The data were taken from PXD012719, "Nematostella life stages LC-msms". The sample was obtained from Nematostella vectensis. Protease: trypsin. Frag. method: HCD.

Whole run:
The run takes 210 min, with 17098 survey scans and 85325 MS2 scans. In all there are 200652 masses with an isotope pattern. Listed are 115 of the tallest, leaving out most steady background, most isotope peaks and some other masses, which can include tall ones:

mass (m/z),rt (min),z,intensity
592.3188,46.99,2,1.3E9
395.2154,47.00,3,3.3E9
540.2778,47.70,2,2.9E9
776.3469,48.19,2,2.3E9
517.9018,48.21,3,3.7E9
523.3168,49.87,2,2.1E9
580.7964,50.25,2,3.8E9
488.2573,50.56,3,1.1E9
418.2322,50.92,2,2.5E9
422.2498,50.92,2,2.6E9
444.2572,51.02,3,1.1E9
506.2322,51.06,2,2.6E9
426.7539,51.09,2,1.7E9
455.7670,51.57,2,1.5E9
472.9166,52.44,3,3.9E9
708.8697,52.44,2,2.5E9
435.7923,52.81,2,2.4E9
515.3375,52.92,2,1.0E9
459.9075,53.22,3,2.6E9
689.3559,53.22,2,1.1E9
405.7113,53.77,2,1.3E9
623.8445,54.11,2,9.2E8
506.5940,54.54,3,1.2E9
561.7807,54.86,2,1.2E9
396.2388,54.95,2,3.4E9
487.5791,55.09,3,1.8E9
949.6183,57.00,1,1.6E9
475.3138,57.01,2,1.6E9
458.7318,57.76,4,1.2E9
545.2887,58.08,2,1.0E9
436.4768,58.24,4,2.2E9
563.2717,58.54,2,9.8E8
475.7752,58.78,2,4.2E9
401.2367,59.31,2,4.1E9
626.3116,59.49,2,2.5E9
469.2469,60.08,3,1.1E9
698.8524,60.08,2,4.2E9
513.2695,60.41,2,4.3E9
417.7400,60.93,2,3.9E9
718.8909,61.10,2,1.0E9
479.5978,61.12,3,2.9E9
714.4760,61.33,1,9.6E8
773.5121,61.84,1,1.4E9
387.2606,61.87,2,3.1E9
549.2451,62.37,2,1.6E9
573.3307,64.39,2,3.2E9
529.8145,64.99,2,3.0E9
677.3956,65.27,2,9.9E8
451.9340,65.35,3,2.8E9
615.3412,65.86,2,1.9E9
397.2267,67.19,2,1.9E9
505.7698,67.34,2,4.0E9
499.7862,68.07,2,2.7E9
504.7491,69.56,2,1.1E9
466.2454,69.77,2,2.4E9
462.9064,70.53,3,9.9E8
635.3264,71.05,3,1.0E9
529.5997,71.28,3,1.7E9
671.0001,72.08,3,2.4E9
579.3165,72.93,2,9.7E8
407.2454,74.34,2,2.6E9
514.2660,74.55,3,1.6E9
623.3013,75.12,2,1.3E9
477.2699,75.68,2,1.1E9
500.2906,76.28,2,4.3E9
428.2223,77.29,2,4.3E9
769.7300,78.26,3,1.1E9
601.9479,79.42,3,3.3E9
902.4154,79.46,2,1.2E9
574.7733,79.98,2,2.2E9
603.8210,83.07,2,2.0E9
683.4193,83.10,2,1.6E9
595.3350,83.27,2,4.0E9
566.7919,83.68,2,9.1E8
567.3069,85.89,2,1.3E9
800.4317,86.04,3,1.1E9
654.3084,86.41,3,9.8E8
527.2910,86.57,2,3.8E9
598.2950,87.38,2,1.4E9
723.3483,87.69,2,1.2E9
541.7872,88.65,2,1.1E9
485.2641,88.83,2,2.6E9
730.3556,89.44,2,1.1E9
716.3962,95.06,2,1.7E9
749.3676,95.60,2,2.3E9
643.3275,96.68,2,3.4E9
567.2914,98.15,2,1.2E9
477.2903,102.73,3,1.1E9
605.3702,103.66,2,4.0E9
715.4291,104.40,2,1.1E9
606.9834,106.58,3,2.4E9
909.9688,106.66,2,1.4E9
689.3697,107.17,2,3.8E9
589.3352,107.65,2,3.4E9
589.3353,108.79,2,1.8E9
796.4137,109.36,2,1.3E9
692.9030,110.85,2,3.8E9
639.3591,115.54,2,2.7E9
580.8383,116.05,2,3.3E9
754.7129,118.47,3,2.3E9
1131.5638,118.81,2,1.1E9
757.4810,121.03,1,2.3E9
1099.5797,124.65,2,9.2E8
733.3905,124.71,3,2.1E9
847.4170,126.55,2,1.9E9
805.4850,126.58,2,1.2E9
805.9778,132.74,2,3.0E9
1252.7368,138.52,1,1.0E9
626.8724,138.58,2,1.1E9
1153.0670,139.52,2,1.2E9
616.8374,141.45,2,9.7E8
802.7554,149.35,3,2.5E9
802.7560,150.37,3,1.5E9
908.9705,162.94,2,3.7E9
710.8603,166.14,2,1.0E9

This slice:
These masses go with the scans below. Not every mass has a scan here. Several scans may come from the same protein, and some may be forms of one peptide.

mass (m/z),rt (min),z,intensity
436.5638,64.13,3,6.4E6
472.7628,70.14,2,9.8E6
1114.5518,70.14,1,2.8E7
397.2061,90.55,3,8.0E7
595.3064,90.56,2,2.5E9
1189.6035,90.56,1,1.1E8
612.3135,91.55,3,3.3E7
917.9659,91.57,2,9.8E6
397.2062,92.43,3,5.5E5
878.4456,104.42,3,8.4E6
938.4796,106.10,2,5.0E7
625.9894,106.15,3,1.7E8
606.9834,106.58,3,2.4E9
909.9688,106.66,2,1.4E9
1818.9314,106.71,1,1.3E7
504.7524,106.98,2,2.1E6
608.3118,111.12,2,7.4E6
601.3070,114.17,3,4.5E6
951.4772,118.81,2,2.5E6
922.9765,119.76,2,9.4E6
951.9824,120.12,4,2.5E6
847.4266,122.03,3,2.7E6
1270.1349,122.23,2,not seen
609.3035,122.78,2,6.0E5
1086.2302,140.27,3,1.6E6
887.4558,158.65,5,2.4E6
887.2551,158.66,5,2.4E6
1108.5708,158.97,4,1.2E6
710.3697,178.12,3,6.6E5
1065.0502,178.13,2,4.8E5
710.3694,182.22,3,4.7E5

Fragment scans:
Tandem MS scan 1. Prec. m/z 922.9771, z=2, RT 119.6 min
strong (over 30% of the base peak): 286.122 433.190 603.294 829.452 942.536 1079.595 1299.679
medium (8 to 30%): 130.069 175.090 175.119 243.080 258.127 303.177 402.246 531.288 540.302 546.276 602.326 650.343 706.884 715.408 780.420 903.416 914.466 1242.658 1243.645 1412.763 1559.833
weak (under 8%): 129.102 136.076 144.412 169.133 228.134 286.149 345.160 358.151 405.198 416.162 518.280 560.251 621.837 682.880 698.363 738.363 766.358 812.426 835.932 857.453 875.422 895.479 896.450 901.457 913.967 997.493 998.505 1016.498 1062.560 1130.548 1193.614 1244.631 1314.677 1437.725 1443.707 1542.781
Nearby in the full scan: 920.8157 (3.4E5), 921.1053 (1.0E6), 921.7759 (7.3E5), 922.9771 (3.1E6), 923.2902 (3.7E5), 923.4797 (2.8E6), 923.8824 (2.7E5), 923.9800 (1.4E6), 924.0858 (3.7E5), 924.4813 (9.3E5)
ID: [Delta:H(2)C(2)]-MQFLGYHLNIAEVGAR
ID confidence: moderate
Other contenders: nothing close
Fragment annotation: {"130.069": "a1", "136.076": "imm. Y", "175.119": "y1", "228.134": "internal LN", "258.127": "a2", "286.122": "b2", "286.149": "y3-NH3", "303.177": "y3", "358.151": "internal GYH", "402.246": "y4", "405.198": "a3", "416.162": "b3-NH3", "433.190": "b3", "518.280": "a4", "531.288": "y5", "540.302": "y10^2+", "546.276": "b4", "602.326": "y6", "603.294": "b5", "621.837": "y11^2+", "650.343": "y12^2+", "706.884": "y13^2+", "715.408": "y7", "738.363": "a6", "766.358": "b6", "780.420": "y14^2+", "812.426": "y8-NH3", "829.452": "y8", "875.422": "a7", "903.416": "b7", "913.967": "parent-H2O^2+", "914.466": "parent-NH3^2+", "942.536": "y9", "1016.498": "b8", "1062.560": "y10-NH3", "1079.595": "y10", "1130.548": "b9", "1242.658": "y11", "1299.679": "y12", "1314.677": "b11", "1412.763": "y13", "1443.707": "b12", "1542.781": "b13", "1559.833": "y14"}

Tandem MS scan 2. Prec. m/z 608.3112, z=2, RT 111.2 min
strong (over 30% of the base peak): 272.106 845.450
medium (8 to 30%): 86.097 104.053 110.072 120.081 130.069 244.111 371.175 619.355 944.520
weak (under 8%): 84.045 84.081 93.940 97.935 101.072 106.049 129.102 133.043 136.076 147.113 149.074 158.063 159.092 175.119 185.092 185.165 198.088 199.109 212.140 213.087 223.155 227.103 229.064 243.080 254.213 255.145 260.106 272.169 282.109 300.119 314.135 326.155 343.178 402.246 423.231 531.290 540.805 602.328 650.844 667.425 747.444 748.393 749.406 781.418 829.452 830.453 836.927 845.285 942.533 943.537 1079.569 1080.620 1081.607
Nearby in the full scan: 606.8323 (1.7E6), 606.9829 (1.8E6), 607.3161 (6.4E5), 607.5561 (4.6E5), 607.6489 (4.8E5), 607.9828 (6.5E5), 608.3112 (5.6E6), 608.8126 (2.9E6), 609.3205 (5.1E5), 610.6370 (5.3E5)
ID: [Delta:H(2)C(2)]-MNVPESFLPR
ID confidence: strong
Other contenders: nothing close
Fragment annotation: {"84.045": "imm. E-H2O", "86.097": "imm. L/I", "104.053": "imm. M", "120.081": "imm. F", "130.069": "a1", "158.063": "b1", "175.119": "y1", "199.109": "internal PE-CO", "227.103": "internal PE", "244.111": "a2", "255.145": "y2-NH3", "272.106": "b2", "272.169": "y2", "314.135": "internal PES", "343.178": "a3", "371.175": "b3", "423.231": "y7^2+", "602.328": "y5-NH3", "619.355": "y5", "748.393": "y6", "845.450": "y7", "944.520": "y8"}

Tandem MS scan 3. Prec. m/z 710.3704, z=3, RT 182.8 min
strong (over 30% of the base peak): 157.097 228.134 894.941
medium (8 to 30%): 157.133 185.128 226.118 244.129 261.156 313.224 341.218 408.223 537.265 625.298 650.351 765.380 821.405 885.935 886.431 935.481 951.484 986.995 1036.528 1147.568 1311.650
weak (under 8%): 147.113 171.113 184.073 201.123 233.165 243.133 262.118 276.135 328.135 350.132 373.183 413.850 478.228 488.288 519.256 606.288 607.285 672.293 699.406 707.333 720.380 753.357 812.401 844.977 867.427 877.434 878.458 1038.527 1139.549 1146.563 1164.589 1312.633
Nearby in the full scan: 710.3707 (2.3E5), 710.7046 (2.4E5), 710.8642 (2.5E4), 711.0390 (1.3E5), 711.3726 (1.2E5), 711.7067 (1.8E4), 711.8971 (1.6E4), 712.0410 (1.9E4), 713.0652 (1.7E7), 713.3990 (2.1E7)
ID: [Carbamyl]-LAIFSDKFQTGLDLEFNK
ID confidence: strong
Other contenders: nothing close
Fragment annotation: {"147.113": "y1", "157.097": "b1", "157.133": "internal AI-CO", "171.113": "internal GL", "185.128": "internal AI", "228.134": "b2", "243.133": "internal LE", "244.129": "y2-NH3", "261.156": "y2", "262.118": "internal FN", "276.135": "internal FQ", "313.224": "a3", "341.218": "b3", "350.132": "internal FSD", "408.223": "y3", "478.228": "internal FSDK", "488.288": "b4", "519.256": "y4-H2O", "537.265": "y4", "650.351": "y5", "720.380": "y12^2+", "765.380": "y6", "812.401": "y14-H2O^2+", "821.405": "y14^2+", "878.458": "y7", "885.935": "y15-H2O^2+", "886.431": "y15-NH3^2+", "894.941": "y15^2+", "935.481": "y8", "951.484": "y16^2+", "986.995": "y17^2+", "1036.528": "y9", "1146.563": "y10-H2O", "1147.568": "y10-NH3", "1164.589": "y10", "1311.650": "y11"}

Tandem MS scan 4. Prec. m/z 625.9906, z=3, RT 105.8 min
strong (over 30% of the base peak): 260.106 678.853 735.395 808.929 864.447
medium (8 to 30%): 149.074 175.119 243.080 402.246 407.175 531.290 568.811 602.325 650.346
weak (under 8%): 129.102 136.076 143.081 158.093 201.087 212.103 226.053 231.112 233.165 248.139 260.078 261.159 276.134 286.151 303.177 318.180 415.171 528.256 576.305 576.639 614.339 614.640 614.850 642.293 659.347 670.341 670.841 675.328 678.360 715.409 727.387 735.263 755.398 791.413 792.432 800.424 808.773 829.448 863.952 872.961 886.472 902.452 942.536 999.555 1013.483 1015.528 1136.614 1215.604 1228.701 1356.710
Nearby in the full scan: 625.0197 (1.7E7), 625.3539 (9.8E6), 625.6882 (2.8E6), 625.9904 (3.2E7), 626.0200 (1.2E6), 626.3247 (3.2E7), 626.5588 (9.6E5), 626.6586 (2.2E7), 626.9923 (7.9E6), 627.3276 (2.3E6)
ID: MQFLGYH[Carbamidomethyl]LNIAEVGAR
ID confidence: moderate
Other contenders: nothing close
Fragment annotation: {"136.076": "imm. Y", "158.093": "y1-NH3", "175.119": "y1", "201.087": "internal AE", "233.165": "internal FL-CO", "243.080": "b2-NH3", "248.139": "internal QF-CO", "260.106": "b2", "261.159": "internal FL", "276.134": "internal QF", "286.151": "y3-NH3", "303.177": "y3", "318.180": "internal FLG", "402.246": "y4", "407.175": "b3", "415.171": "internal GYH[Carbamidomethyl]", "528.256": "internal LGYH[Carbamidomethyl]", "531.290": "y5", "568.811": "y10^2+", "602.325": "y6", "650.346": "y11^2+", "670.341": "y12-NH3^2+", "678.853": "y12^2+", "715.409": "y7", "735.395": "y13^2+", "800.424": "y14-NH3^2+", "808.929": "y14^2+", "829.448": "y8", "863.952": "y15-H2O^2+", "864.447": "y15-NH3^2+", "872.961": "y15^2+", "942.536": "y9", "1136.614": "y10", "1356.710": "y12"}

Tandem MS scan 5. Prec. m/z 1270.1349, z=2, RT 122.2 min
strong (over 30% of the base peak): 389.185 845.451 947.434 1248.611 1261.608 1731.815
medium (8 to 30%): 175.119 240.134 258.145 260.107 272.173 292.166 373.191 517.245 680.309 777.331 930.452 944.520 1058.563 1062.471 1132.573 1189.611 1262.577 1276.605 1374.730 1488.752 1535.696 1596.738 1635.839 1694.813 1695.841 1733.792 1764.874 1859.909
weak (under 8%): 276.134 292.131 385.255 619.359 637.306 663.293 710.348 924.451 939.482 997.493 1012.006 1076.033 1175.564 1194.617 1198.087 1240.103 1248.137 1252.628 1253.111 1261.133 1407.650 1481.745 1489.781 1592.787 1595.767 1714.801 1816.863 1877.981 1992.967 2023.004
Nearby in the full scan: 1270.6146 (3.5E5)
Against scan 2, this peptide measures about 1323.65 Da heavier. Shared peaks include scan 2's y1, y2, y5, y7 and y8. Moved by the same mass: scan 2's b2 to 1595.767 (b13 here), b3 to 1694.813 (b14 here).
ID: FQTGLDLEFNK[Carbamidomethyl]MNVPESFLPR
ID confidence: strong
Other contenders: nothing close
Fragment annotation: {"175.119": "y1", "272.173": "y2", "276.134": "b2", "385.255": "y3", "619.359": "y5", "845.451": "y7", "939.482": "y15^2+", "944.520": "y8", "1058.563": "y9", "1132.573": "y19^2+", "1189.611": "y10", "1261.133": "parent-H2O^2+", "1261.608": "parent-NH3^2+", "1374.730": "y11", "1488.752": "y12", "1595.767": "b13", "1635.839": "y13", "1694.813": "b14", "1764.874": "y14", "1877.981": "y15", "1992.967": "y16"}

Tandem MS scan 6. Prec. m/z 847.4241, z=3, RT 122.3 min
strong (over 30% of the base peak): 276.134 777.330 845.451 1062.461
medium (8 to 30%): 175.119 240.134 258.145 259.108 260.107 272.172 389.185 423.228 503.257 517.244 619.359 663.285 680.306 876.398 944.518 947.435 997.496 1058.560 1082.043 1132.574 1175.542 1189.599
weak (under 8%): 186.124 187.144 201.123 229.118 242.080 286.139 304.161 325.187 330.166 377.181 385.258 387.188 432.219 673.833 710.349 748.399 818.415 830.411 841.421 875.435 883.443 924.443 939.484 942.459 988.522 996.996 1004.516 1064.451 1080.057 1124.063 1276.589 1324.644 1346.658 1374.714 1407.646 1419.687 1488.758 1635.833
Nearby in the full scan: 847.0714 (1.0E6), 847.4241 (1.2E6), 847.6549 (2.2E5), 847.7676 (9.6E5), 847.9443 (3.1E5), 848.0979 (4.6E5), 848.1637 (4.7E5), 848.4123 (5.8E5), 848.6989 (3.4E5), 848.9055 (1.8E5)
Relative to scan 5, the neutral mass is about 1.00 Da heavier. The peaks in common include scan 5's y1, y2, y3, y5, y7, y8, y9 and y10.
ID: FQTGLDLEFNK[Carboxymethyl]MNVPESFLPR
ID confidence: moderate
Other contenders: nothing close
Fragment annotation: {"175.119": "y1", "259.108": "b2-NH3", "272.172": "y2", "276.134": "b2", "286.139": "internal GLD", "377.181": "b3", "385.258": "y3", "387.188": "internal TGLD", "423.228": "y7^2+", "619.359": "y5", "748.399": "y6", "841.421": "parent-H2O^3+", "845.451": "y7", "883.443": "y14^2+", "944.518": "y8", "997.496": "y16^2+", "1058.560": "y9", "1124.063": "y19-H2O^2+", "1189.599": "y10"}

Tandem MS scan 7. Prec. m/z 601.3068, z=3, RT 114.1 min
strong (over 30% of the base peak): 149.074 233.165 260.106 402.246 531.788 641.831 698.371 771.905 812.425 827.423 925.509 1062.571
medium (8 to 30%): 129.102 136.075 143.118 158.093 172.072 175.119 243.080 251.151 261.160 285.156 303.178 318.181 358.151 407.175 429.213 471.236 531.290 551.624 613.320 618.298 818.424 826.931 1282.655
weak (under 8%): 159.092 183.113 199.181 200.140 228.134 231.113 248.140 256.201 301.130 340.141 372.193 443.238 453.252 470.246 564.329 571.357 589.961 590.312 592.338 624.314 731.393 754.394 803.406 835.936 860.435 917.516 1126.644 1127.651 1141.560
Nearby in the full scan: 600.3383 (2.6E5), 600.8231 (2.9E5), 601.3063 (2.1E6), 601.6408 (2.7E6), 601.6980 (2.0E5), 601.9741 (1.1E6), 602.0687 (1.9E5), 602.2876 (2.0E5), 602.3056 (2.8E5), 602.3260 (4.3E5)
ID: MQFLGYHLN[Ammonia-loss]IAEVGAR
ID confidence: moderate
Other contenders: nothing close
Fragment annotation: {"136.075": "imm. Y", "158.093": "y1-NH3", "175.119": "y1", "228.134": "internal VGA", "233.165": "internal FL-CO", "243.080": "b2-NH3", "251.151": "internal HL", "260.106": "b2", "261.160": "internal FL", "301.130": "internal YH", "303.178": "y3", "318.181": "internal FLG", "358.151": "internal GYH", "402.246": "y4", "407.175": "b3", "471.236": "internal LGYH", "531.290": "y5", "531.788": "y10^2+", "613.320": "y11^2+", "641.831": "y12^2+", "698.371": "y13^2+", "771.905": "y14^2+", "812.425": "y8", "826.931": "y15-H2O^2+", "827.423": "y15-NH3^2+", "835.936": "y15^2+", "925.509": "y9", "1062.571": "y10", "1282.655": "y12"}

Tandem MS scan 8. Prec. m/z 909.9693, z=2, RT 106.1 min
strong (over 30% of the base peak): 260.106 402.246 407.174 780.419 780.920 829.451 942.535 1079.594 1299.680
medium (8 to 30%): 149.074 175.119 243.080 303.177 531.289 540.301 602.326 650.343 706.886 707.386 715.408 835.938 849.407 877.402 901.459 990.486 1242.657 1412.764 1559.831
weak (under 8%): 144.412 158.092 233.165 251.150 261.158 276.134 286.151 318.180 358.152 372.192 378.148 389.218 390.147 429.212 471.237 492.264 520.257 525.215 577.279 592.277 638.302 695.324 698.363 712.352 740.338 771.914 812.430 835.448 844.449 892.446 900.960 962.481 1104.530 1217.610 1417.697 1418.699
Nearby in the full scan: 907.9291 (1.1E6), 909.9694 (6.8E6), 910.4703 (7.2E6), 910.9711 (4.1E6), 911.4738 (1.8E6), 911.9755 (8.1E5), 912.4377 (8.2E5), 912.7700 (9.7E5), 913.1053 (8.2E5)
ID: MQFLGYHLNIAEVGAR
ID confidence: very strong
Other contenders: nothing close
Fragment annotation: {"158.092": "y1-NH3", "175.119": "y1", "233.165": "internal FL-CO", "243.080": "b2-NH3", "251.150": "internal HL", "260.106": "b2", "261.158": "internal FL", "276.134": "internal QF", "286.151": "y3-NH3", "303.177": "y3", "318.180": "internal FLG", "358.152": "internal GYH", "389.218": "internal QFL", "390.147": "b3-NH3", "402.246": "y4", "407.174": "b3", "471.237": "internal LGYH", "492.264": "a4", "520.257": "b4", "531.289": "y5", "540.301": "y10^2+", "577.279": "b5", "602.326": "y6", "650.343": "y12^2+", "706.886": "y13^2+", "707.386": "y13^2+ M+1", "712.352": "a6", "715.408": "y7", "740.338": "b6", "771.914": "y14-NH3^2+", "780.419": "y14^2+", "780.920": "y14^2+ M+1", "812.430": "y8-NH3", "829.451": "y8", "835.448": "y15-H2O^2+", "835.938": "y15-NH3^2+", "844.449": "y15^2+", "849.407": "a7", "877.402": "b7", "900.960": "parent-H2O^2+", "901.459": "parent-NH3^2+", "942.535": "y9", "990.486": "b8", "1079.594": "y10", "1104.530": "b9", "1217.610": "b10", "1242.657": "y11", "1299.680": "y12", "1412.764": "y13", "1417.697": "b12", "1418.699": "b12 M+1", "1559.831": "y14"}

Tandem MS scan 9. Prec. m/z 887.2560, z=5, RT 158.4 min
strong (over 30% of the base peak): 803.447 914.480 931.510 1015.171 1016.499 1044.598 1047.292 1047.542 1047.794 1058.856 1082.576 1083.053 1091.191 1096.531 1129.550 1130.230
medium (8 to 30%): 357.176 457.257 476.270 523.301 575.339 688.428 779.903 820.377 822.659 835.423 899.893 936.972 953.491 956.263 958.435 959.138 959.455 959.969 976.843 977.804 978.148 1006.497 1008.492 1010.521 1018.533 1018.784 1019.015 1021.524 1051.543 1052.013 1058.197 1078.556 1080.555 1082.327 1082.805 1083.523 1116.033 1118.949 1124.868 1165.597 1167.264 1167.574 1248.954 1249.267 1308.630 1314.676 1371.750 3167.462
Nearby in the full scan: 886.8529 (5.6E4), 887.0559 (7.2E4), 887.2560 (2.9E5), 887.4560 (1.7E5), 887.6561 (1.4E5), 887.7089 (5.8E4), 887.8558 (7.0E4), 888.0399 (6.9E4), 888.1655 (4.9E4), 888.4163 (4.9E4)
ID: NMNANLRMQFLGYHLNIAEVGARMEGLQ[Deamidated]DVIQDIVSEIK selected as M+1
ID confidence: moderate
Other contenders: NMNANLRMQFLGYHLNIAEVGARMEGLQDVIQDIVSEIK selected as M+2, very weak; NMNANLRMQFLGYHLN[Deamidated]IAEVGARMEGLQDVIQDIVSEIK selected as M+1, very weak
Fragment annotation, taking the likeliest candidate: {"357.176": "internal IQD", "457.257": "y8-H2O^2+", "476.270": "y4", "575.339": "y5", "688.428": "y6", "803.447": "y7", "835.423": "y15-NH3^2+", "914.480": "y25^3+", "931.510": "y8", "959.455": "b16^2+", "977.804": "b26^3+", "1044.598": "y9", "1051.543": "b18^2+", "1116.033": "b19^2+", "1165.597": "b20^2+", "1167.574": "b31^3+", "1314.676": "y24^2+"}

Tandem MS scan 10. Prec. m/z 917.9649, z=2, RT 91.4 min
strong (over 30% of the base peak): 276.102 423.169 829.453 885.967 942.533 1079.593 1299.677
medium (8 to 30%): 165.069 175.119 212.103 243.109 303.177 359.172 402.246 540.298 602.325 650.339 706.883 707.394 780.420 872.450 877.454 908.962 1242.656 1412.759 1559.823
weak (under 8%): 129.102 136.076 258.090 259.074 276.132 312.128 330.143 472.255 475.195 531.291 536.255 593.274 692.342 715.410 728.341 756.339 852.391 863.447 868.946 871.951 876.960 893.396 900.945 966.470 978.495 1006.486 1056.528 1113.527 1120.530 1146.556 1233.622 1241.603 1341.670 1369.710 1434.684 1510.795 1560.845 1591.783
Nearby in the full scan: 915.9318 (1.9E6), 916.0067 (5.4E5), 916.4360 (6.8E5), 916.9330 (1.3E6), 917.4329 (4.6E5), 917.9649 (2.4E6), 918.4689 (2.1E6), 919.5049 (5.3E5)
Compared with scan 8, this peptide measures about 15.99 Da heavier. Recurring here: that scan's y10^2+, y11, y12, y12^2+, y13, y13^2+, y14 and y14^2+. Shifted by that mass: that scan's b2 to 276.102, b3 to 423.169, b4 to 536.255, b5 to 593.274, b6 to 756.339.
ID: M[Oxidation]QFLGYHLNIAEVGAR
ID confidence: very strong
Other contenders: nothing close
Fragment annotation: {"136.076": "imm. Y", "175.119": "y1", "212.103": "b2-CH4SO", "258.090": "b2-H2O", "259.074": "b2-NH3", "276.102": "b2", "276.132": "internal QF", "303.177": "y3", "359.172": "b3-CH4SO", "402.246": "y4", "423.169": "b3", "472.255": "b4-CH4SO", "531.291": "y5", "536.255": "b4", "540.298": "y10^2+", "593.274": "b5", "602.325": "y6", "650.339": "y12^2+", "692.342": "b6-CH4SO", "706.883": "y13^2+", "715.410": "y7", "728.341": "a6", "756.339": "b6", "780.420": "y14^2+", "829.453": "y8", "885.967": "parent-CH4SO^2+", "893.396": "b7", "908.962": "parent-H2O^2+", "942.533": "y9", "1006.486": "b8", "1056.528": "b9-CH4SO", "1079.593": "y10", "1120.530": "b9", "1233.622": "b10", "1242.656": "y11", "1299.677": "y12", "1412.759": "y13", "1559.823": "y14"}

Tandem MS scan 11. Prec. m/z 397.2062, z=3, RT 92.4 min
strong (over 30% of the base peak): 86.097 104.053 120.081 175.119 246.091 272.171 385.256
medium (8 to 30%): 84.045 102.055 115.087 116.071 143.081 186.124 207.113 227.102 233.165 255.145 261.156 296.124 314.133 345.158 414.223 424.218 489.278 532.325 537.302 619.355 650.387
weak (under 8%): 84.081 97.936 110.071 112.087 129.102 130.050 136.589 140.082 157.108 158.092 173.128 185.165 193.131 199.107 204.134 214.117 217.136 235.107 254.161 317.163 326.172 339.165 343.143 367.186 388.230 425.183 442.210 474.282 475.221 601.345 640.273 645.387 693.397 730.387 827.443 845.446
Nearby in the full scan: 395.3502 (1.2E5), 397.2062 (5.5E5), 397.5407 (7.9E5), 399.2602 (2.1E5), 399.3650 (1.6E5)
Compared with scan 2, this peptide measures about 26.01 Da lighter. Recurring here: scan 2's y1, y2, y5 and y7. Moved by the same mass: scan 2's b2 to 246.091, b3 to 345.158.
ID: MNVPESFLPR
ID confidence: very strong
Other contenders: nothing close
Fragment annotation: {"84.045": "imm. E-H2O", "86.097": "imm. L/I", "102.055": "imm. E", "104.053": "imm. M", "112.087": "imm. R-NH3", "120.081": "imm. F", "136.589": "y2^2+", "157.108": "y1-H2O", "158.092": "y1-NH3", "175.119": "y1", "186.124": "internal NV-CO", "193.131": "y3^2+", "199.107": "internal PE-CO", "207.113": "internal SF-CO", "214.117": "internal NV", "227.102": "internal PE", "235.107": "internal SF", "246.091": "b2", "254.161": "y2-H2O", "255.145": "y2-NH3", "272.171": "y2", "296.124": "internal PES-H2O", "314.133": "internal PES", "317.163": "a3", "326.172": "internal VPE", "345.158": "b3", "385.256": "y3", "414.223": "y7-H2O^2+", "425.183": "b4-NH3", "442.210": "b4", "532.325": "y4", "601.345": "y5-H2O", "619.355": "y5", "640.273": "b6-H2O", "730.387": "y6-H2O", "827.443": "y7-H2O", "845.446": "y7"}

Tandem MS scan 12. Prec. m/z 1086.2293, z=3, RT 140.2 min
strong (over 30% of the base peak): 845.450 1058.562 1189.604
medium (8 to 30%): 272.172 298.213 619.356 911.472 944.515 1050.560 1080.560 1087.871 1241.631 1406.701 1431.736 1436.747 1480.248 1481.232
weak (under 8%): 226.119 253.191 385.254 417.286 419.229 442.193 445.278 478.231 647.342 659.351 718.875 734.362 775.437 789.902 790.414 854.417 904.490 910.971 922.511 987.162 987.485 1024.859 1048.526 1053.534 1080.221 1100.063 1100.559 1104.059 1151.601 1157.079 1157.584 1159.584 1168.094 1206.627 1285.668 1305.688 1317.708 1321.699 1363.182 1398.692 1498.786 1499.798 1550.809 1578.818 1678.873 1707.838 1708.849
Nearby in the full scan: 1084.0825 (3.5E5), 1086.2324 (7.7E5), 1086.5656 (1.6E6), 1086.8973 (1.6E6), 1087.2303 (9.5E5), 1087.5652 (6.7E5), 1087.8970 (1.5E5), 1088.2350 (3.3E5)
Against scan 5, this peptide measures about 717.41 Da heavier. The peaks in common include scan 5's y2, y3, y5, y7, y8, y9 and y10.
ID: LAIFSDKFQTGLDLEFNKMNVPESFLPR
ID confidence: very strong
Other contenders: nothing close
Fragment annotation: {"272.172": "y2", "298.213": "b3", "385.254": "y3", "417.286": "a4", "419.229": "internal AIFS", "445.278": "b4", "478.231": "internal FSDK", "619.356": "y5", "647.342": "b6", "659.351": "y11^2+", "718.875": "b13^2+", "775.437": "b7", "789.902": "y13^2+", "845.450": "y7", "854.417": "y14^2+", "904.490": "b8-H2O", "910.971": "y15^2+", "911.472": "y15^2+ M+1", "922.511": "b8", "944.515": "y8", "987.162": "y25^3+", "1024.859": "y26^3+", "1050.560": "b9", "1053.534": "y18^2+", "1058.562": "y9", "1080.221": "parent-H2O^3+", "1080.560": "parent-NH3^3+", "1100.063": "b19^2+", "1100.559": "b19^2+ M+1", "1104.059": "y19^2+", "1151.601": "b10", "1157.079": "b20^2+", "1157.584": "b20^2+ M+1", "1159.584": "y20-NH3^2+", "1168.094": "y20^2+", "1189.604": "y10", "1206.627": "b21^2+", "1241.631": "y21^2+", "1305.688": "y22^2+", "1317.708": "y11", "1321.699": "b12", "1363.182": "b24^2+", "1406.701": "y24^2+", "1431.736": "y12", "1436.747": "b13", "1480.248": "y25^2+", "1578.818": "y13", "1678.873": "b15", "1707.838": "y14", "1708.849": "y14 M+1"}

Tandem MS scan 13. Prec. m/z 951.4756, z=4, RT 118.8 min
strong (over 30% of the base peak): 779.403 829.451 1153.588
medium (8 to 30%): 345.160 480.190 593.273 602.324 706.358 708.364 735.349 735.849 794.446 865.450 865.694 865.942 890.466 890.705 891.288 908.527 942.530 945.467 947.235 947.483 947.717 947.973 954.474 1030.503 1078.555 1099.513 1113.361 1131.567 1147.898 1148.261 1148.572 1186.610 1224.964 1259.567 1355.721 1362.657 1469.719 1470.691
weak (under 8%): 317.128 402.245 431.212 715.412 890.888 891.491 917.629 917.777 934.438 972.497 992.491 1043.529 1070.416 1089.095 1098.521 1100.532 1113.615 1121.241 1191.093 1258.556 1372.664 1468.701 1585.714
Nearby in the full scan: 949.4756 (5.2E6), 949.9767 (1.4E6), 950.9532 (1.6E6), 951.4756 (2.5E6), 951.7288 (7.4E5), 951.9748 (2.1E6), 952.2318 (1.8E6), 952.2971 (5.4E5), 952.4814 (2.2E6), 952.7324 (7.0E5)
Compared with scan 8, this peptide measures about 1983.95 Da heavier. The peaks in common include that scan's y4, y6, y7, y8 and y9.
ID: MNVPESFLPRNMNANLRMQFLGYHLNIAEVGAR
ID confidence: strong
Other contenders: nothing close
Fragment annotation: {"317.128": "internal MNA", "345.160": "b3", "402.245": "y4", "602.324": "y6", "715.412": "y7", "829.451": "y8", "942.530": "y9", "947.235": "parent-NH3^4+", "947.483": "parent-NH3^4+ M+1", "954.474": "b24^3+", "1121.241": "y29^3+", "1153.588": "y30^3+", "1186.610": "b31^3+", "1362.657": "b23^2+"}

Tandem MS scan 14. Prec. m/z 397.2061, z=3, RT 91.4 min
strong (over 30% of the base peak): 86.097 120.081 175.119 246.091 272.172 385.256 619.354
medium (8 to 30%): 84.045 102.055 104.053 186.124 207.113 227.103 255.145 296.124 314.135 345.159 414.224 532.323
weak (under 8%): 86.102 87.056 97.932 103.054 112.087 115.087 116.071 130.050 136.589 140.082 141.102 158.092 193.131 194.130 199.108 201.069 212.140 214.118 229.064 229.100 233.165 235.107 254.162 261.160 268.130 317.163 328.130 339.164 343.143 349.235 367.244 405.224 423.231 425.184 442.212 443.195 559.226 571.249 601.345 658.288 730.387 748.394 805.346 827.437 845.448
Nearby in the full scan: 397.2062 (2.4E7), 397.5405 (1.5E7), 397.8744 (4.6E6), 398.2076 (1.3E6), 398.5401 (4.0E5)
Same precursor as scan 11. Recurring here: scan 11's y1, y2, y2^2+, y3, y3^2+, y4, y5 and y7.
ID: MNVPESFLPR
ID confidence: very strong
Other contenders: nothing close
Fragment annotation: {"84.045": "imm. E-H2O", "86.097": "imm. L/I", "87.056": "imm. N", "102.055": "imm. E", "104.053": "imm. M", "112.087": "imm. R-NH3", "120.081": "imm. F", "136.589": "y2^2+", "158.092": "y1-NH3", "175.119": "y1", "186.124": "internal NV-CO", "193.131": "y3^2+", "199.108": "internal PE-CO", "207.113": "internal SF-CO", "214.118": "internal NV", "227.103": "internal PE", "229.064": "b2-NH3", "233.165": "internal FL-CO", "235.107": "internal SF", "246.091": "b2", "254.162": "y2-H2O", "255.145": "y2-NH3", "261.160": "internal FL", "272.172": "y2", "296.124": "internal PES-H2O", "314.135": "internal PES", "317.163": "a3", "328.130": "b3-NH3", "345.159": "b3", "367.244": "y3-H2O", "385.256": "y3", "414.224": "y7-H2O^2+", "423.231": "y7^2+", "425.184": "b4-NH3", "442.212": "b4", "532.323": "y4", "571.249": "b5", "601.345": "y5-H2O", "619.354": "y5", "658.288": "b6", "730.387": "y6-H2O", "748.394": "y6", "805.346": "b7", "827.437": "y7-H2O", "845.448": "y7"}

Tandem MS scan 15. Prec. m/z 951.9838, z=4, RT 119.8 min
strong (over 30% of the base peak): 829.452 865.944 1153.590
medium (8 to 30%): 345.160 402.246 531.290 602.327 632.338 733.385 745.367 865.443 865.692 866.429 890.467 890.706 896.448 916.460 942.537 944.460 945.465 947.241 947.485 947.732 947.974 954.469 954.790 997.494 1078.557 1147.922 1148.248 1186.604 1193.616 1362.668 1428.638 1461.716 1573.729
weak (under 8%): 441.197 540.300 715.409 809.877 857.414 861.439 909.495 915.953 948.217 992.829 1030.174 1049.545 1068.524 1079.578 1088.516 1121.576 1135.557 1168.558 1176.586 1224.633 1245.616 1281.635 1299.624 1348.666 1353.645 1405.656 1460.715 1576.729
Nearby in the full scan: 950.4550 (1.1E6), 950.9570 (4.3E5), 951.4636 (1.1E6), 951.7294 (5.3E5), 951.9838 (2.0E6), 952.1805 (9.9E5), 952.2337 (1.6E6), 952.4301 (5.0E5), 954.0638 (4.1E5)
ID: MNVPESFLPRNMNANLRMQFLGYHLNIAEVGAR selected as M+2
ID confidence: strong
Other contenders: nothing close
Fragment annotation: {"345.160": "b3", "402.246": "y4", "531.290": "y5", "540.300": "y10^2+", "602.327": "y6", "715.409": "y7", "829.452": "y8", "865.443": "y30^4+", "865.692": "y30^4+ M+1", "865.944": "y30^4+ M+2", "942.537": "y9", "954.469": "b24^3+", "997.494": "b9-H2O", "1030.174": "b26^3+", "1153.590": "y30^3+", "1186.604": "b31^3+", "1224.633": "y32^3+", "1353.645": "b23-H2O^2+", "1362.668": "b23^2+"}

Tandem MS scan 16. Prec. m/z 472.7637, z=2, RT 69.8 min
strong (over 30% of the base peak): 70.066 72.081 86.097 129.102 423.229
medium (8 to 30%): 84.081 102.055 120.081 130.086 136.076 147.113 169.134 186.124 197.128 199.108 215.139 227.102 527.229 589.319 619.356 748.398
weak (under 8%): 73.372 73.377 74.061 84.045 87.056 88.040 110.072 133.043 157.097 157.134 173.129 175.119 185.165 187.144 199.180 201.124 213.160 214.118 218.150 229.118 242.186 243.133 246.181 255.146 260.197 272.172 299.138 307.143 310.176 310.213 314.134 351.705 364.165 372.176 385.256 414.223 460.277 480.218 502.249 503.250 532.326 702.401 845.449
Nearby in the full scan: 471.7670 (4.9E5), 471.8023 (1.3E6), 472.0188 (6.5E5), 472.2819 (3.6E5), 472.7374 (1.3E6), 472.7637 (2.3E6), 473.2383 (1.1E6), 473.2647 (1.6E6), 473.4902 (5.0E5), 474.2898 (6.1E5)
Against scan 14, this peptide measures about 245.08 Da lighter. Recurring here: scan 14's y1, y2, y3, y4, y5, y6, y7 and y7^2+. Shifted by that mass: scan 14's b4 to 197.128 (b2 here).
ID: VPESFLPR
ID confidence: very strong
Other contenders: nothing close
Fragment annotation: {"70.066": "imm. P", "72.081": "imm. V", "84.045": "imm. E-H2O", "86.097": "imm. L/I", "102.055": "imm. E", "120.081": "imm. F", "169.134": "a2", "175.119": "y1", "197.128": "b2", "199.108": "internal PE-CO", "227.102": "internal PE", "255.146": "y2-NH3", "272.172": "y2", "314.134": "internal PES", "385.256": "y3", "414.223": "y7-H2O^2+", "423.229": "y7^2+", "532.326": "y4", "619.356": "y5", "748.398": "y6", "845.449": "y7"}

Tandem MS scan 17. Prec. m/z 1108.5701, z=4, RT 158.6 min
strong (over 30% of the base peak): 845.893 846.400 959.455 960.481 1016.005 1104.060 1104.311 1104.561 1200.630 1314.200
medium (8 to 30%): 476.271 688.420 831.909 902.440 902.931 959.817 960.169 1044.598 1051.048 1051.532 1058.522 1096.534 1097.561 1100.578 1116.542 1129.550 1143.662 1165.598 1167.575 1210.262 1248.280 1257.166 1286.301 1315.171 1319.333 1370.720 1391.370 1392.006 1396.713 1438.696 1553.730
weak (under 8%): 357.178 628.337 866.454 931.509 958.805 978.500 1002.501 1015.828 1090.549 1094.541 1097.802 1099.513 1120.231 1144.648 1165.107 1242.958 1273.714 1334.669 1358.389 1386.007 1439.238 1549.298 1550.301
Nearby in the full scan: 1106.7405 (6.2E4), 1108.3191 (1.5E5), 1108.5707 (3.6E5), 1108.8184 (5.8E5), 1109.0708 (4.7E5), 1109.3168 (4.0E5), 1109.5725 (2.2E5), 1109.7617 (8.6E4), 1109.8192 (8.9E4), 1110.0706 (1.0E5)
ID: NMNANLRMQFLGYHLNIAEVGARMEGLQDVIQDIVSEIK selected as M+1
ID confidence: strong
Other contenders: nothing close
Fragment annotation: {"357.178": "internal LQD", "476.271": "y4", "688.420": "y6", "845.893": "b14^2+", "846.400": "b14^2+ M+1", "902.440": "b15^2+", "931.509": "y8", "958.805": "b25^3+", "959.455": "b16^2+", "978.500": "y17-NH3^2+", "1016.005": "b17^2+", "1044.598": "y9", "1051.048": "y19^2+", "1051.532": "b18^2+", "1096.534": "b29^3+", "1100.578": "y20^2+", "1104.060": "parent-NH3^4+", "1104.311": "parent-NH3^4+ M+1", "1104.561": "parent-NH3^4+ M+2", "1129.550": "b30^3+", "1143.662": "y10", "1165.107": "y21^2+", "1165.598": "b20^2+", "1200.630": "y22^2+", "1248.280": "b33^3+", "1257.166": "y23^2+", "1314.200": "y24^2+", "1370.720": "y25^2+", "1439.238": "y26^2+", "1549.298": "y28^2+", "1553.730": "b13"}

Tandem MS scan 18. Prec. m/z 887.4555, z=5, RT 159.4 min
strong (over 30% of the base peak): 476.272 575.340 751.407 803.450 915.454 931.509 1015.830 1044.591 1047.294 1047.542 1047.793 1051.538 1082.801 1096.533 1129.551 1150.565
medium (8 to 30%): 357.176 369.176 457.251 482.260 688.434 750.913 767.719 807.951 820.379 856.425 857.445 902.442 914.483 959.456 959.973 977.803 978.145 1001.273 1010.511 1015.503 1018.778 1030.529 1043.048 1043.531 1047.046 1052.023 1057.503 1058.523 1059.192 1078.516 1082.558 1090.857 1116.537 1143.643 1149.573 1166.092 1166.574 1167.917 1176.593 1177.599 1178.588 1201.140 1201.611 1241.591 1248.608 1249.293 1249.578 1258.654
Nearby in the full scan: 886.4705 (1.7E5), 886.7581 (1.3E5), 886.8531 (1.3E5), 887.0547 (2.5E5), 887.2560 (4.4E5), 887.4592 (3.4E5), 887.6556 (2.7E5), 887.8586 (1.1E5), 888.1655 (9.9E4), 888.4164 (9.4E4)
ID: NMNANLRMQFLGYHLNIAEVGARMEGLQDVIQDIVSEIK selected as M+3
ID confidence: weak
Other contenders: NMNANLRMQFLGYHLN[Deamidated]IAEVGARMEGLQDVIQDIVSEIK selected as M+2, very weak; N[Deamidated]MNANLRMQFLGYHLNIAEVGARMEGLQDVIQDIVSEIK selected as M+2, very weak; NMNANLRMQFLGYHLNIAEVGARMEGLQ[Deamidated]DVIQDIVSEIK selected as M+2, very weak
Fragment annotation, taking the likeliest candidate: {"357.176": "internal LQD", "457.251": "y8-H2O^2+", "476.272": "y4", "575.340": "y5", "688.434": "y6", "803.450": "y7", "902.442": "b15^2+", "914.483": "y8-NH3", "931.509": "y8", "959.456": "b16^2+", "977.803": "b26^3+", "978.145": "b26^3+ M+1", "1015.503": "b27^3+", "1015.830": "b27^3+ M+1", "1044.591": "y9", "1051.538": "b18^2+", "1096.533": "b29^3+", "1129.551": "b30^3+", "1143.643": "y10"}

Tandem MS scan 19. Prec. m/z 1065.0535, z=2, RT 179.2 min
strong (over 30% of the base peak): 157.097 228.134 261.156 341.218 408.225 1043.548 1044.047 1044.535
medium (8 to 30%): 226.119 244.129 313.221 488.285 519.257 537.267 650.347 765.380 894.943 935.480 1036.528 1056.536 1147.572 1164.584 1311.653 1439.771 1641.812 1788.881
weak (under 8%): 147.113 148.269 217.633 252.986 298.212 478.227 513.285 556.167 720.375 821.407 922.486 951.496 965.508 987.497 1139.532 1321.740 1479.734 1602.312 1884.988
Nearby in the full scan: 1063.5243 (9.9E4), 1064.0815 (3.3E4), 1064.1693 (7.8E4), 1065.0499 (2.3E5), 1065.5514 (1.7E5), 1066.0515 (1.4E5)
The same neutral mass as scan 3, in a different charge state, but 4 min earlier. The peaks in common include scan 3's y8, y9, y10, y11, y12^2+, y14^2+, y15^2+ and y16^2+.
ID: [Carbamyl]-LAIFSDKFQTGLDLEFNK
ID confidence: strong
Other contenders: nothing close
Fragment annotation: {"147.113": "y1", "157.097": "b1", "228.134": "b2", "244.129": "y2-NH3", "261.156": "y2", "313.221": "a3", "341.218": "b3", "408.225": "y3", "478.227": "internal FSDK", "488.285": "b4", "519.257": "y4-H2O", "537.267": "y4", "650.347": "y5", "720.375": "y12^2+", "765.380": "y6", "821.407": "y14^2+", "894.943": "y15^2+", "935.480": "y8", "951.496": "y16^2+", "965.508": "b8", "1036.528": "y9", "1056.536": "parent-NH3^2+", "1147.572": "y10-NH3", "1164.584": "y10", "1311.653": "y11", "1439.771": "y12", "1479.734": "b13", "1641.812": "y14", "1788.881": "y15"}

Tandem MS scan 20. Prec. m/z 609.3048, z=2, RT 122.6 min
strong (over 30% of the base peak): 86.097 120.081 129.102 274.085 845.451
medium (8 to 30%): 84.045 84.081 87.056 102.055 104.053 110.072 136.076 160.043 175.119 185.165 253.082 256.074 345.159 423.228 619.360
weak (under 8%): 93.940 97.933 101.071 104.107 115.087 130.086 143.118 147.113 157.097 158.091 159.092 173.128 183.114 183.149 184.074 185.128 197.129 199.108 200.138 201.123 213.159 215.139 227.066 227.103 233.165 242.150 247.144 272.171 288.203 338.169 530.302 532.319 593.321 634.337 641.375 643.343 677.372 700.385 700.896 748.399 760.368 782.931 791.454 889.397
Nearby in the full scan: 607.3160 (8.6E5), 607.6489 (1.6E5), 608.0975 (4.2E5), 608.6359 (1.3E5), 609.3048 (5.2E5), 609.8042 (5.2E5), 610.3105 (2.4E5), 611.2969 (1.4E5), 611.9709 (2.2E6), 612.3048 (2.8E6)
Compared with scan 11, the neutral mass is about 28.00 Da heavier. Recurring here: that scan's y1, y2, y4, y5 and y7. Moved by the same mass: scan 11's b2 to 274.085.
ID: [Formyl]-MNVPESFLPR
ID confidence: strong
Other contenders: nothing close
Fragment annotation: {"84.045": "imm. E-H2O", "86.097": "imm. L/I", "87.056": "imm. N", "102.055": "imm. E", "104.053": "imm. M", "120.081": "imm. F", "158.091": "y1-NH3", "160.043": "b1", "175.119": "y1", "197.129": "internal VP", "199.108": "internal PE-CO", "227.103": "internal PE", "256.074": "b2-H2O", "272.171": "y2", "274.085": "b2", "345.159": "a3", "423.228": "y7^2+", "532.319": "y4", "619.360": "y5", "748.399": "y6", "845.451": "y7"}

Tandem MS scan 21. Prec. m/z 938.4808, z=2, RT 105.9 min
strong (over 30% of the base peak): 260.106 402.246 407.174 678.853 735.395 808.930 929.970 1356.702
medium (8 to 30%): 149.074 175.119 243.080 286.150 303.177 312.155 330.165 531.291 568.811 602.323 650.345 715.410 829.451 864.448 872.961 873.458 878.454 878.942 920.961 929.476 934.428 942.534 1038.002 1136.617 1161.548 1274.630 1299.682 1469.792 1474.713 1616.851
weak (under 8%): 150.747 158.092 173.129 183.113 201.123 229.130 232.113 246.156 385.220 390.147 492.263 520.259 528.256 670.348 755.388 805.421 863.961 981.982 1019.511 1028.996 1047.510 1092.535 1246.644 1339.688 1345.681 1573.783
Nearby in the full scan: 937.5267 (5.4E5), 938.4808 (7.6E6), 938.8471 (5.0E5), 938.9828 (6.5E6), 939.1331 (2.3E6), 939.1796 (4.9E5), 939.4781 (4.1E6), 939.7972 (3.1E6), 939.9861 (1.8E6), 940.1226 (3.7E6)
Relative to scan 8, the neutral mass is about 57.02 Da heavier. Shared peaks include scan 8's y1, y3, y4, y5, y6, y7, y8 and y9. Shifted by that mass: scan 8's b7 to 934.428, b8 to 1047.510, b9 to 1161.548, b10 to 1274.630, b12 to 1474.713.
ID: MQFLGYH[Carbamidomethyl]LNIAEVGAR
ID confidence: strong
Other contenders: nothing close
Fragment annotation: {"158.092": "y1-NH3", "175.119": "y1", "229.130": "y2-NH3", "232.113": "a2", "243.080": "b2-NH3", "246.156": "y2", "260.106": "b2", "286.150": "y3-NH3", "303.177": "y3", "385.220": "y4-NH3", "390.147": "b3-NH3", "402.246": "y4", "407.174": "b3", "492.263": "a4", "520.259": "b4", "528.256": "internal LGYH[Carbamidomethyl]", "531.291": "y5", "568.811": "y10^2+", "602.323": "y6", "650.345": "y11^2+", "678.853": "y12^2+", "715.410": "y7", "735.395": "y13^2+", "808.930": "y14^2+", "829.451": "y8", "863.961": "y15-H2O^2+", "864.448": "y15-NH3^2+", "872.961": "y15^2+", "873.458": "y15^2+ M+1", "929.476": "parent-H2O^2+", "929.970": "parent-NH3^2+", "934.428": "b7", "942.534": "y9", "1019.511": "a8", "1047.510": "b8", "1136.617": "y10", "1161.548": "b9", "1246.644": "a10", "1274.630": "b10", "1299.682": "y11", "1345.681": "b11", "1356.702": "y12", "1469.792": "y13", "1474.713": "b12", "1573.783": "b13", "1616.851": "y14"}

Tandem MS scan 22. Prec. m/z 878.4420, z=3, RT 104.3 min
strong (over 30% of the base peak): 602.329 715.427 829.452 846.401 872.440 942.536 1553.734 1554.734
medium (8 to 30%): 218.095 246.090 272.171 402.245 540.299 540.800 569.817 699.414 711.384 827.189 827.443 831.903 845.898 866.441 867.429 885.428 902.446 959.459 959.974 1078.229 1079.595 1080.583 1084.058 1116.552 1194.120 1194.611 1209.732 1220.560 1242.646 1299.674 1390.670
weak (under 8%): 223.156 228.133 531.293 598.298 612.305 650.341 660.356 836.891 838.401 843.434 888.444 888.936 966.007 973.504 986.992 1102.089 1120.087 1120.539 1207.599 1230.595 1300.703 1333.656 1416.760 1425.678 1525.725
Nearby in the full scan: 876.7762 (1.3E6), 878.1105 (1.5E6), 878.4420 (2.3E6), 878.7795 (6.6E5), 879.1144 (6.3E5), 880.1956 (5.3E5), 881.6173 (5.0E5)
ID: NMNANLRMQFLGYHLNIAEVGAR selected as M+1
ID confidence: strong
Other contenders: nothing close
Fragment annotation: {"218.095": "a2", "228.133": "internal NL", "246.090": "b2", "402.245": "y4", "531.293": "y5", "540.299": "y10^2+", "540.800": "y10^2+ M+1", "602.329": "y6", "650.341": "y12^2+", "829.452": "y8", "836.891": "b14-H2O^2+", "845.898": "b14^2+", "846.401": "b14^2+ M+1", "872.440": "parent-NH3^3+", "902.446": "b15^2+", "942.536": "y9", "959.459": "b16^2+", "1079.595": "y10", "1194.120": "y21^2+", "1194.611": "y21^2+ M+1", "1220.560": "b10", "1242.646": "y11", "1299.674": "y12", "1333.656": "b11", "1390.670": "b12", "1553.734": "b13", "1554.734": "b13 M+1"}

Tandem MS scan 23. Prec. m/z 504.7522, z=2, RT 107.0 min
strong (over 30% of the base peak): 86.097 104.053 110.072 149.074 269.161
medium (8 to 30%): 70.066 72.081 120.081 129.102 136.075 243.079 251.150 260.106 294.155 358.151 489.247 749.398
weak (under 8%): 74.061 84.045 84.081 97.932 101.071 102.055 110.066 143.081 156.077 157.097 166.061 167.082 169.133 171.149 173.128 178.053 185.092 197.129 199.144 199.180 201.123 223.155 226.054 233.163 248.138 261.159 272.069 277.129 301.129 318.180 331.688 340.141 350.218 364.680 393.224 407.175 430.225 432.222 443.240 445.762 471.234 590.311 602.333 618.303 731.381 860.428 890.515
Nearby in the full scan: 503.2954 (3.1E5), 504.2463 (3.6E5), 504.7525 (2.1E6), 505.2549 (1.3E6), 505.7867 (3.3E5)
Compared with scan 8, the neutral mass is about 810.43 Da lighter. Recurring here: scan 8's b2 and b3. Moved by the same mass: scan 8's y10 to 269.161 (y2 here), y11 to 432.222 (y3 here), y12 to 489.247 (y4 here), y13 to 602.333 (y5 here), y14 to 749.398 (y6 here).
ID: MQFLGYHL
ID confidence: very strong
Other contenders: nothing close
Fragment annotation: {"84.045": "imm. Q-NH3", "86.097": "imm. L/I", "101.071": "imm. Q", "104.053": "imm. M", "110.072": "imm. H", "120.081": "imm. F", "136.075": "imm. Y", "233.163": "internal FL-CO", "243.079": "b2-NH3", "251.150": "y2-H2O", "260.106": "b2", "261.159": "internal FL", "269.161": "y2", "301.129": "internal YH", "318.180": "internal FLG", "358.151": "internal GYH", "407.175": "b3", "432.222": "y3", "471.234": "y4-H2O", "489.247": "y4", "602.333": "y5", "749.398": "y6", "860.428": "y7-NH3"}

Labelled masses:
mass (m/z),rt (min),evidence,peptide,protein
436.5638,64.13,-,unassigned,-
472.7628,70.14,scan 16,VPESFLPR,Vitellogenin (A7S177)
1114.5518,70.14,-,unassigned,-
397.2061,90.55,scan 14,MNVPESFLPR,Vitellogenin (A7S177)
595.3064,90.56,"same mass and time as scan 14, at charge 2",MNVPESFLPR,Vitellogenin (A7S177)
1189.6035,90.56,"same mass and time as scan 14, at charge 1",MNVPESFLPR,Vitellogenin (A7S177)
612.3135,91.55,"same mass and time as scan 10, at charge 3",M[Oxidation]QFLGYHLNIAEVGAR,Vitellogenin (A7S177)
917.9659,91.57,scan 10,M[Oxidation]QFLGYHLNIAEVGAR,Vitellogenin (A7S177)
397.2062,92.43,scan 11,MNVPESFLPR,Vitellogenin (A7S177)
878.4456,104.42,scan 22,NMNANLRMQFLGYHLNIAEVGAR selected as M+1,Vitellogenin (A7S177)
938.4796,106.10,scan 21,MQFLGYH[Carbamidomethyl]LNIAEVGAR,Vitellogenin (A7S177)
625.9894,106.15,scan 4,MQFLGYH[Carbamidomethyl]LNIAEVGAR (uncertain),"Vitellogenin (A7S177), if the peptide is right"
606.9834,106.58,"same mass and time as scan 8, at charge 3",MQFLGYHLNIAEVGAR,Vitellogenin (A7S177)
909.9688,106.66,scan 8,MQFLGYHLNIAEVGAR,Vitellogenin (A7S177)
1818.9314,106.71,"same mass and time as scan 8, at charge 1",MQFLGYHLNIAEVGAR,Vitellogenin (A7S177)
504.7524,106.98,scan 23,MQFLGYHL,Vitellogenin (A7S177)
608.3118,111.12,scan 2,[Delta:H(2)C(2)]-MNVPESFLPR,Vitellogenin (A7S177)
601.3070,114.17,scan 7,MQFLGYHLN[Ammonia-loss]IAEVGAR (uncertain),"Vitellogenin (A7S177), if the peptide is right"
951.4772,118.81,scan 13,MNVPESFLPRNMNANLRMQFLGYHLNIAEVGAR,Vitellogenin (A7S177)
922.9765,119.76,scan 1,[Delta:H(2)C(2)]-MQFLGYHLNIAEVGAR (uncertain),"Vitellogenin (A7S177), if the peptide is right"
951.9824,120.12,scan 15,MNVPESFLPRNMNANLRMQFLGYHLNIAEVGAR selected as M+2,Vitellogenin (A7S177)
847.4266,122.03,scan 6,FQTGLDLEFNK[Carboxymethyl]MNVPESFLPR (uncertain),"Vitellogenin (A7S177), if the peptide is right"
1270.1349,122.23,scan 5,FQTGLDLEFNK[Carbamidomethyl]MNVPESFLPR,Vitellogenin (A7S177)
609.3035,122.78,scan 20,[Formyl]-MNVPESFLPR,Vitellogenin (A7S177)
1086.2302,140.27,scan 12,LAIFSDKFQTGLDLEFNKMNVPESFLPR,Vitellogenin (A7S177)
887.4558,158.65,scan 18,NMNANLRMQFLGYHLNIAEVGARMEGLQDVIQDIVSEIK selected as M+3 (only a guess),"Vitellogenin (A7S177), if the peptide is right"
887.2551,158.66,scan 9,NMNANLRMQFLGYHLNIAEVGARMEGLQ[Deamidated]DVIQDIVSEIK selected as M+1 (uncertain),"Vitellogenin (A7S177), if the peptide is right"
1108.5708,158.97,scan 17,NMNANLRMQFLGYHLNIAEVGARMEGLQDVIQDIVSEIK selected as M+1,Vitellogenin (A7S177)
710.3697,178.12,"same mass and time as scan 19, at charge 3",[Carbamyl]-LAIFSDKFQTGLDLEFNK,Vitellogenin (A7S177)
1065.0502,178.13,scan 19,[Carbamyl]-LAIFSDKFQTGLDLEFNK,Vitellogenin (A7S177)
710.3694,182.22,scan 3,[Carbamyl]-LAIFSDKFQTGLDLEFNK,Vitellogenin (A7S177)

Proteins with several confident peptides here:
- Scans 2, 3, 5, 8, 10, 11, 12, 13, 14, 15, 16, 17, 19, 20, 21, 22 and 23: 10 peptides of Vitellogenin (NEMVEDRAFT_v1g205229, A7S177). These scans cover residues 717-783 of its 1488 residues. Scans 1, 4, 6, 7, 9 and 18 may belong here too.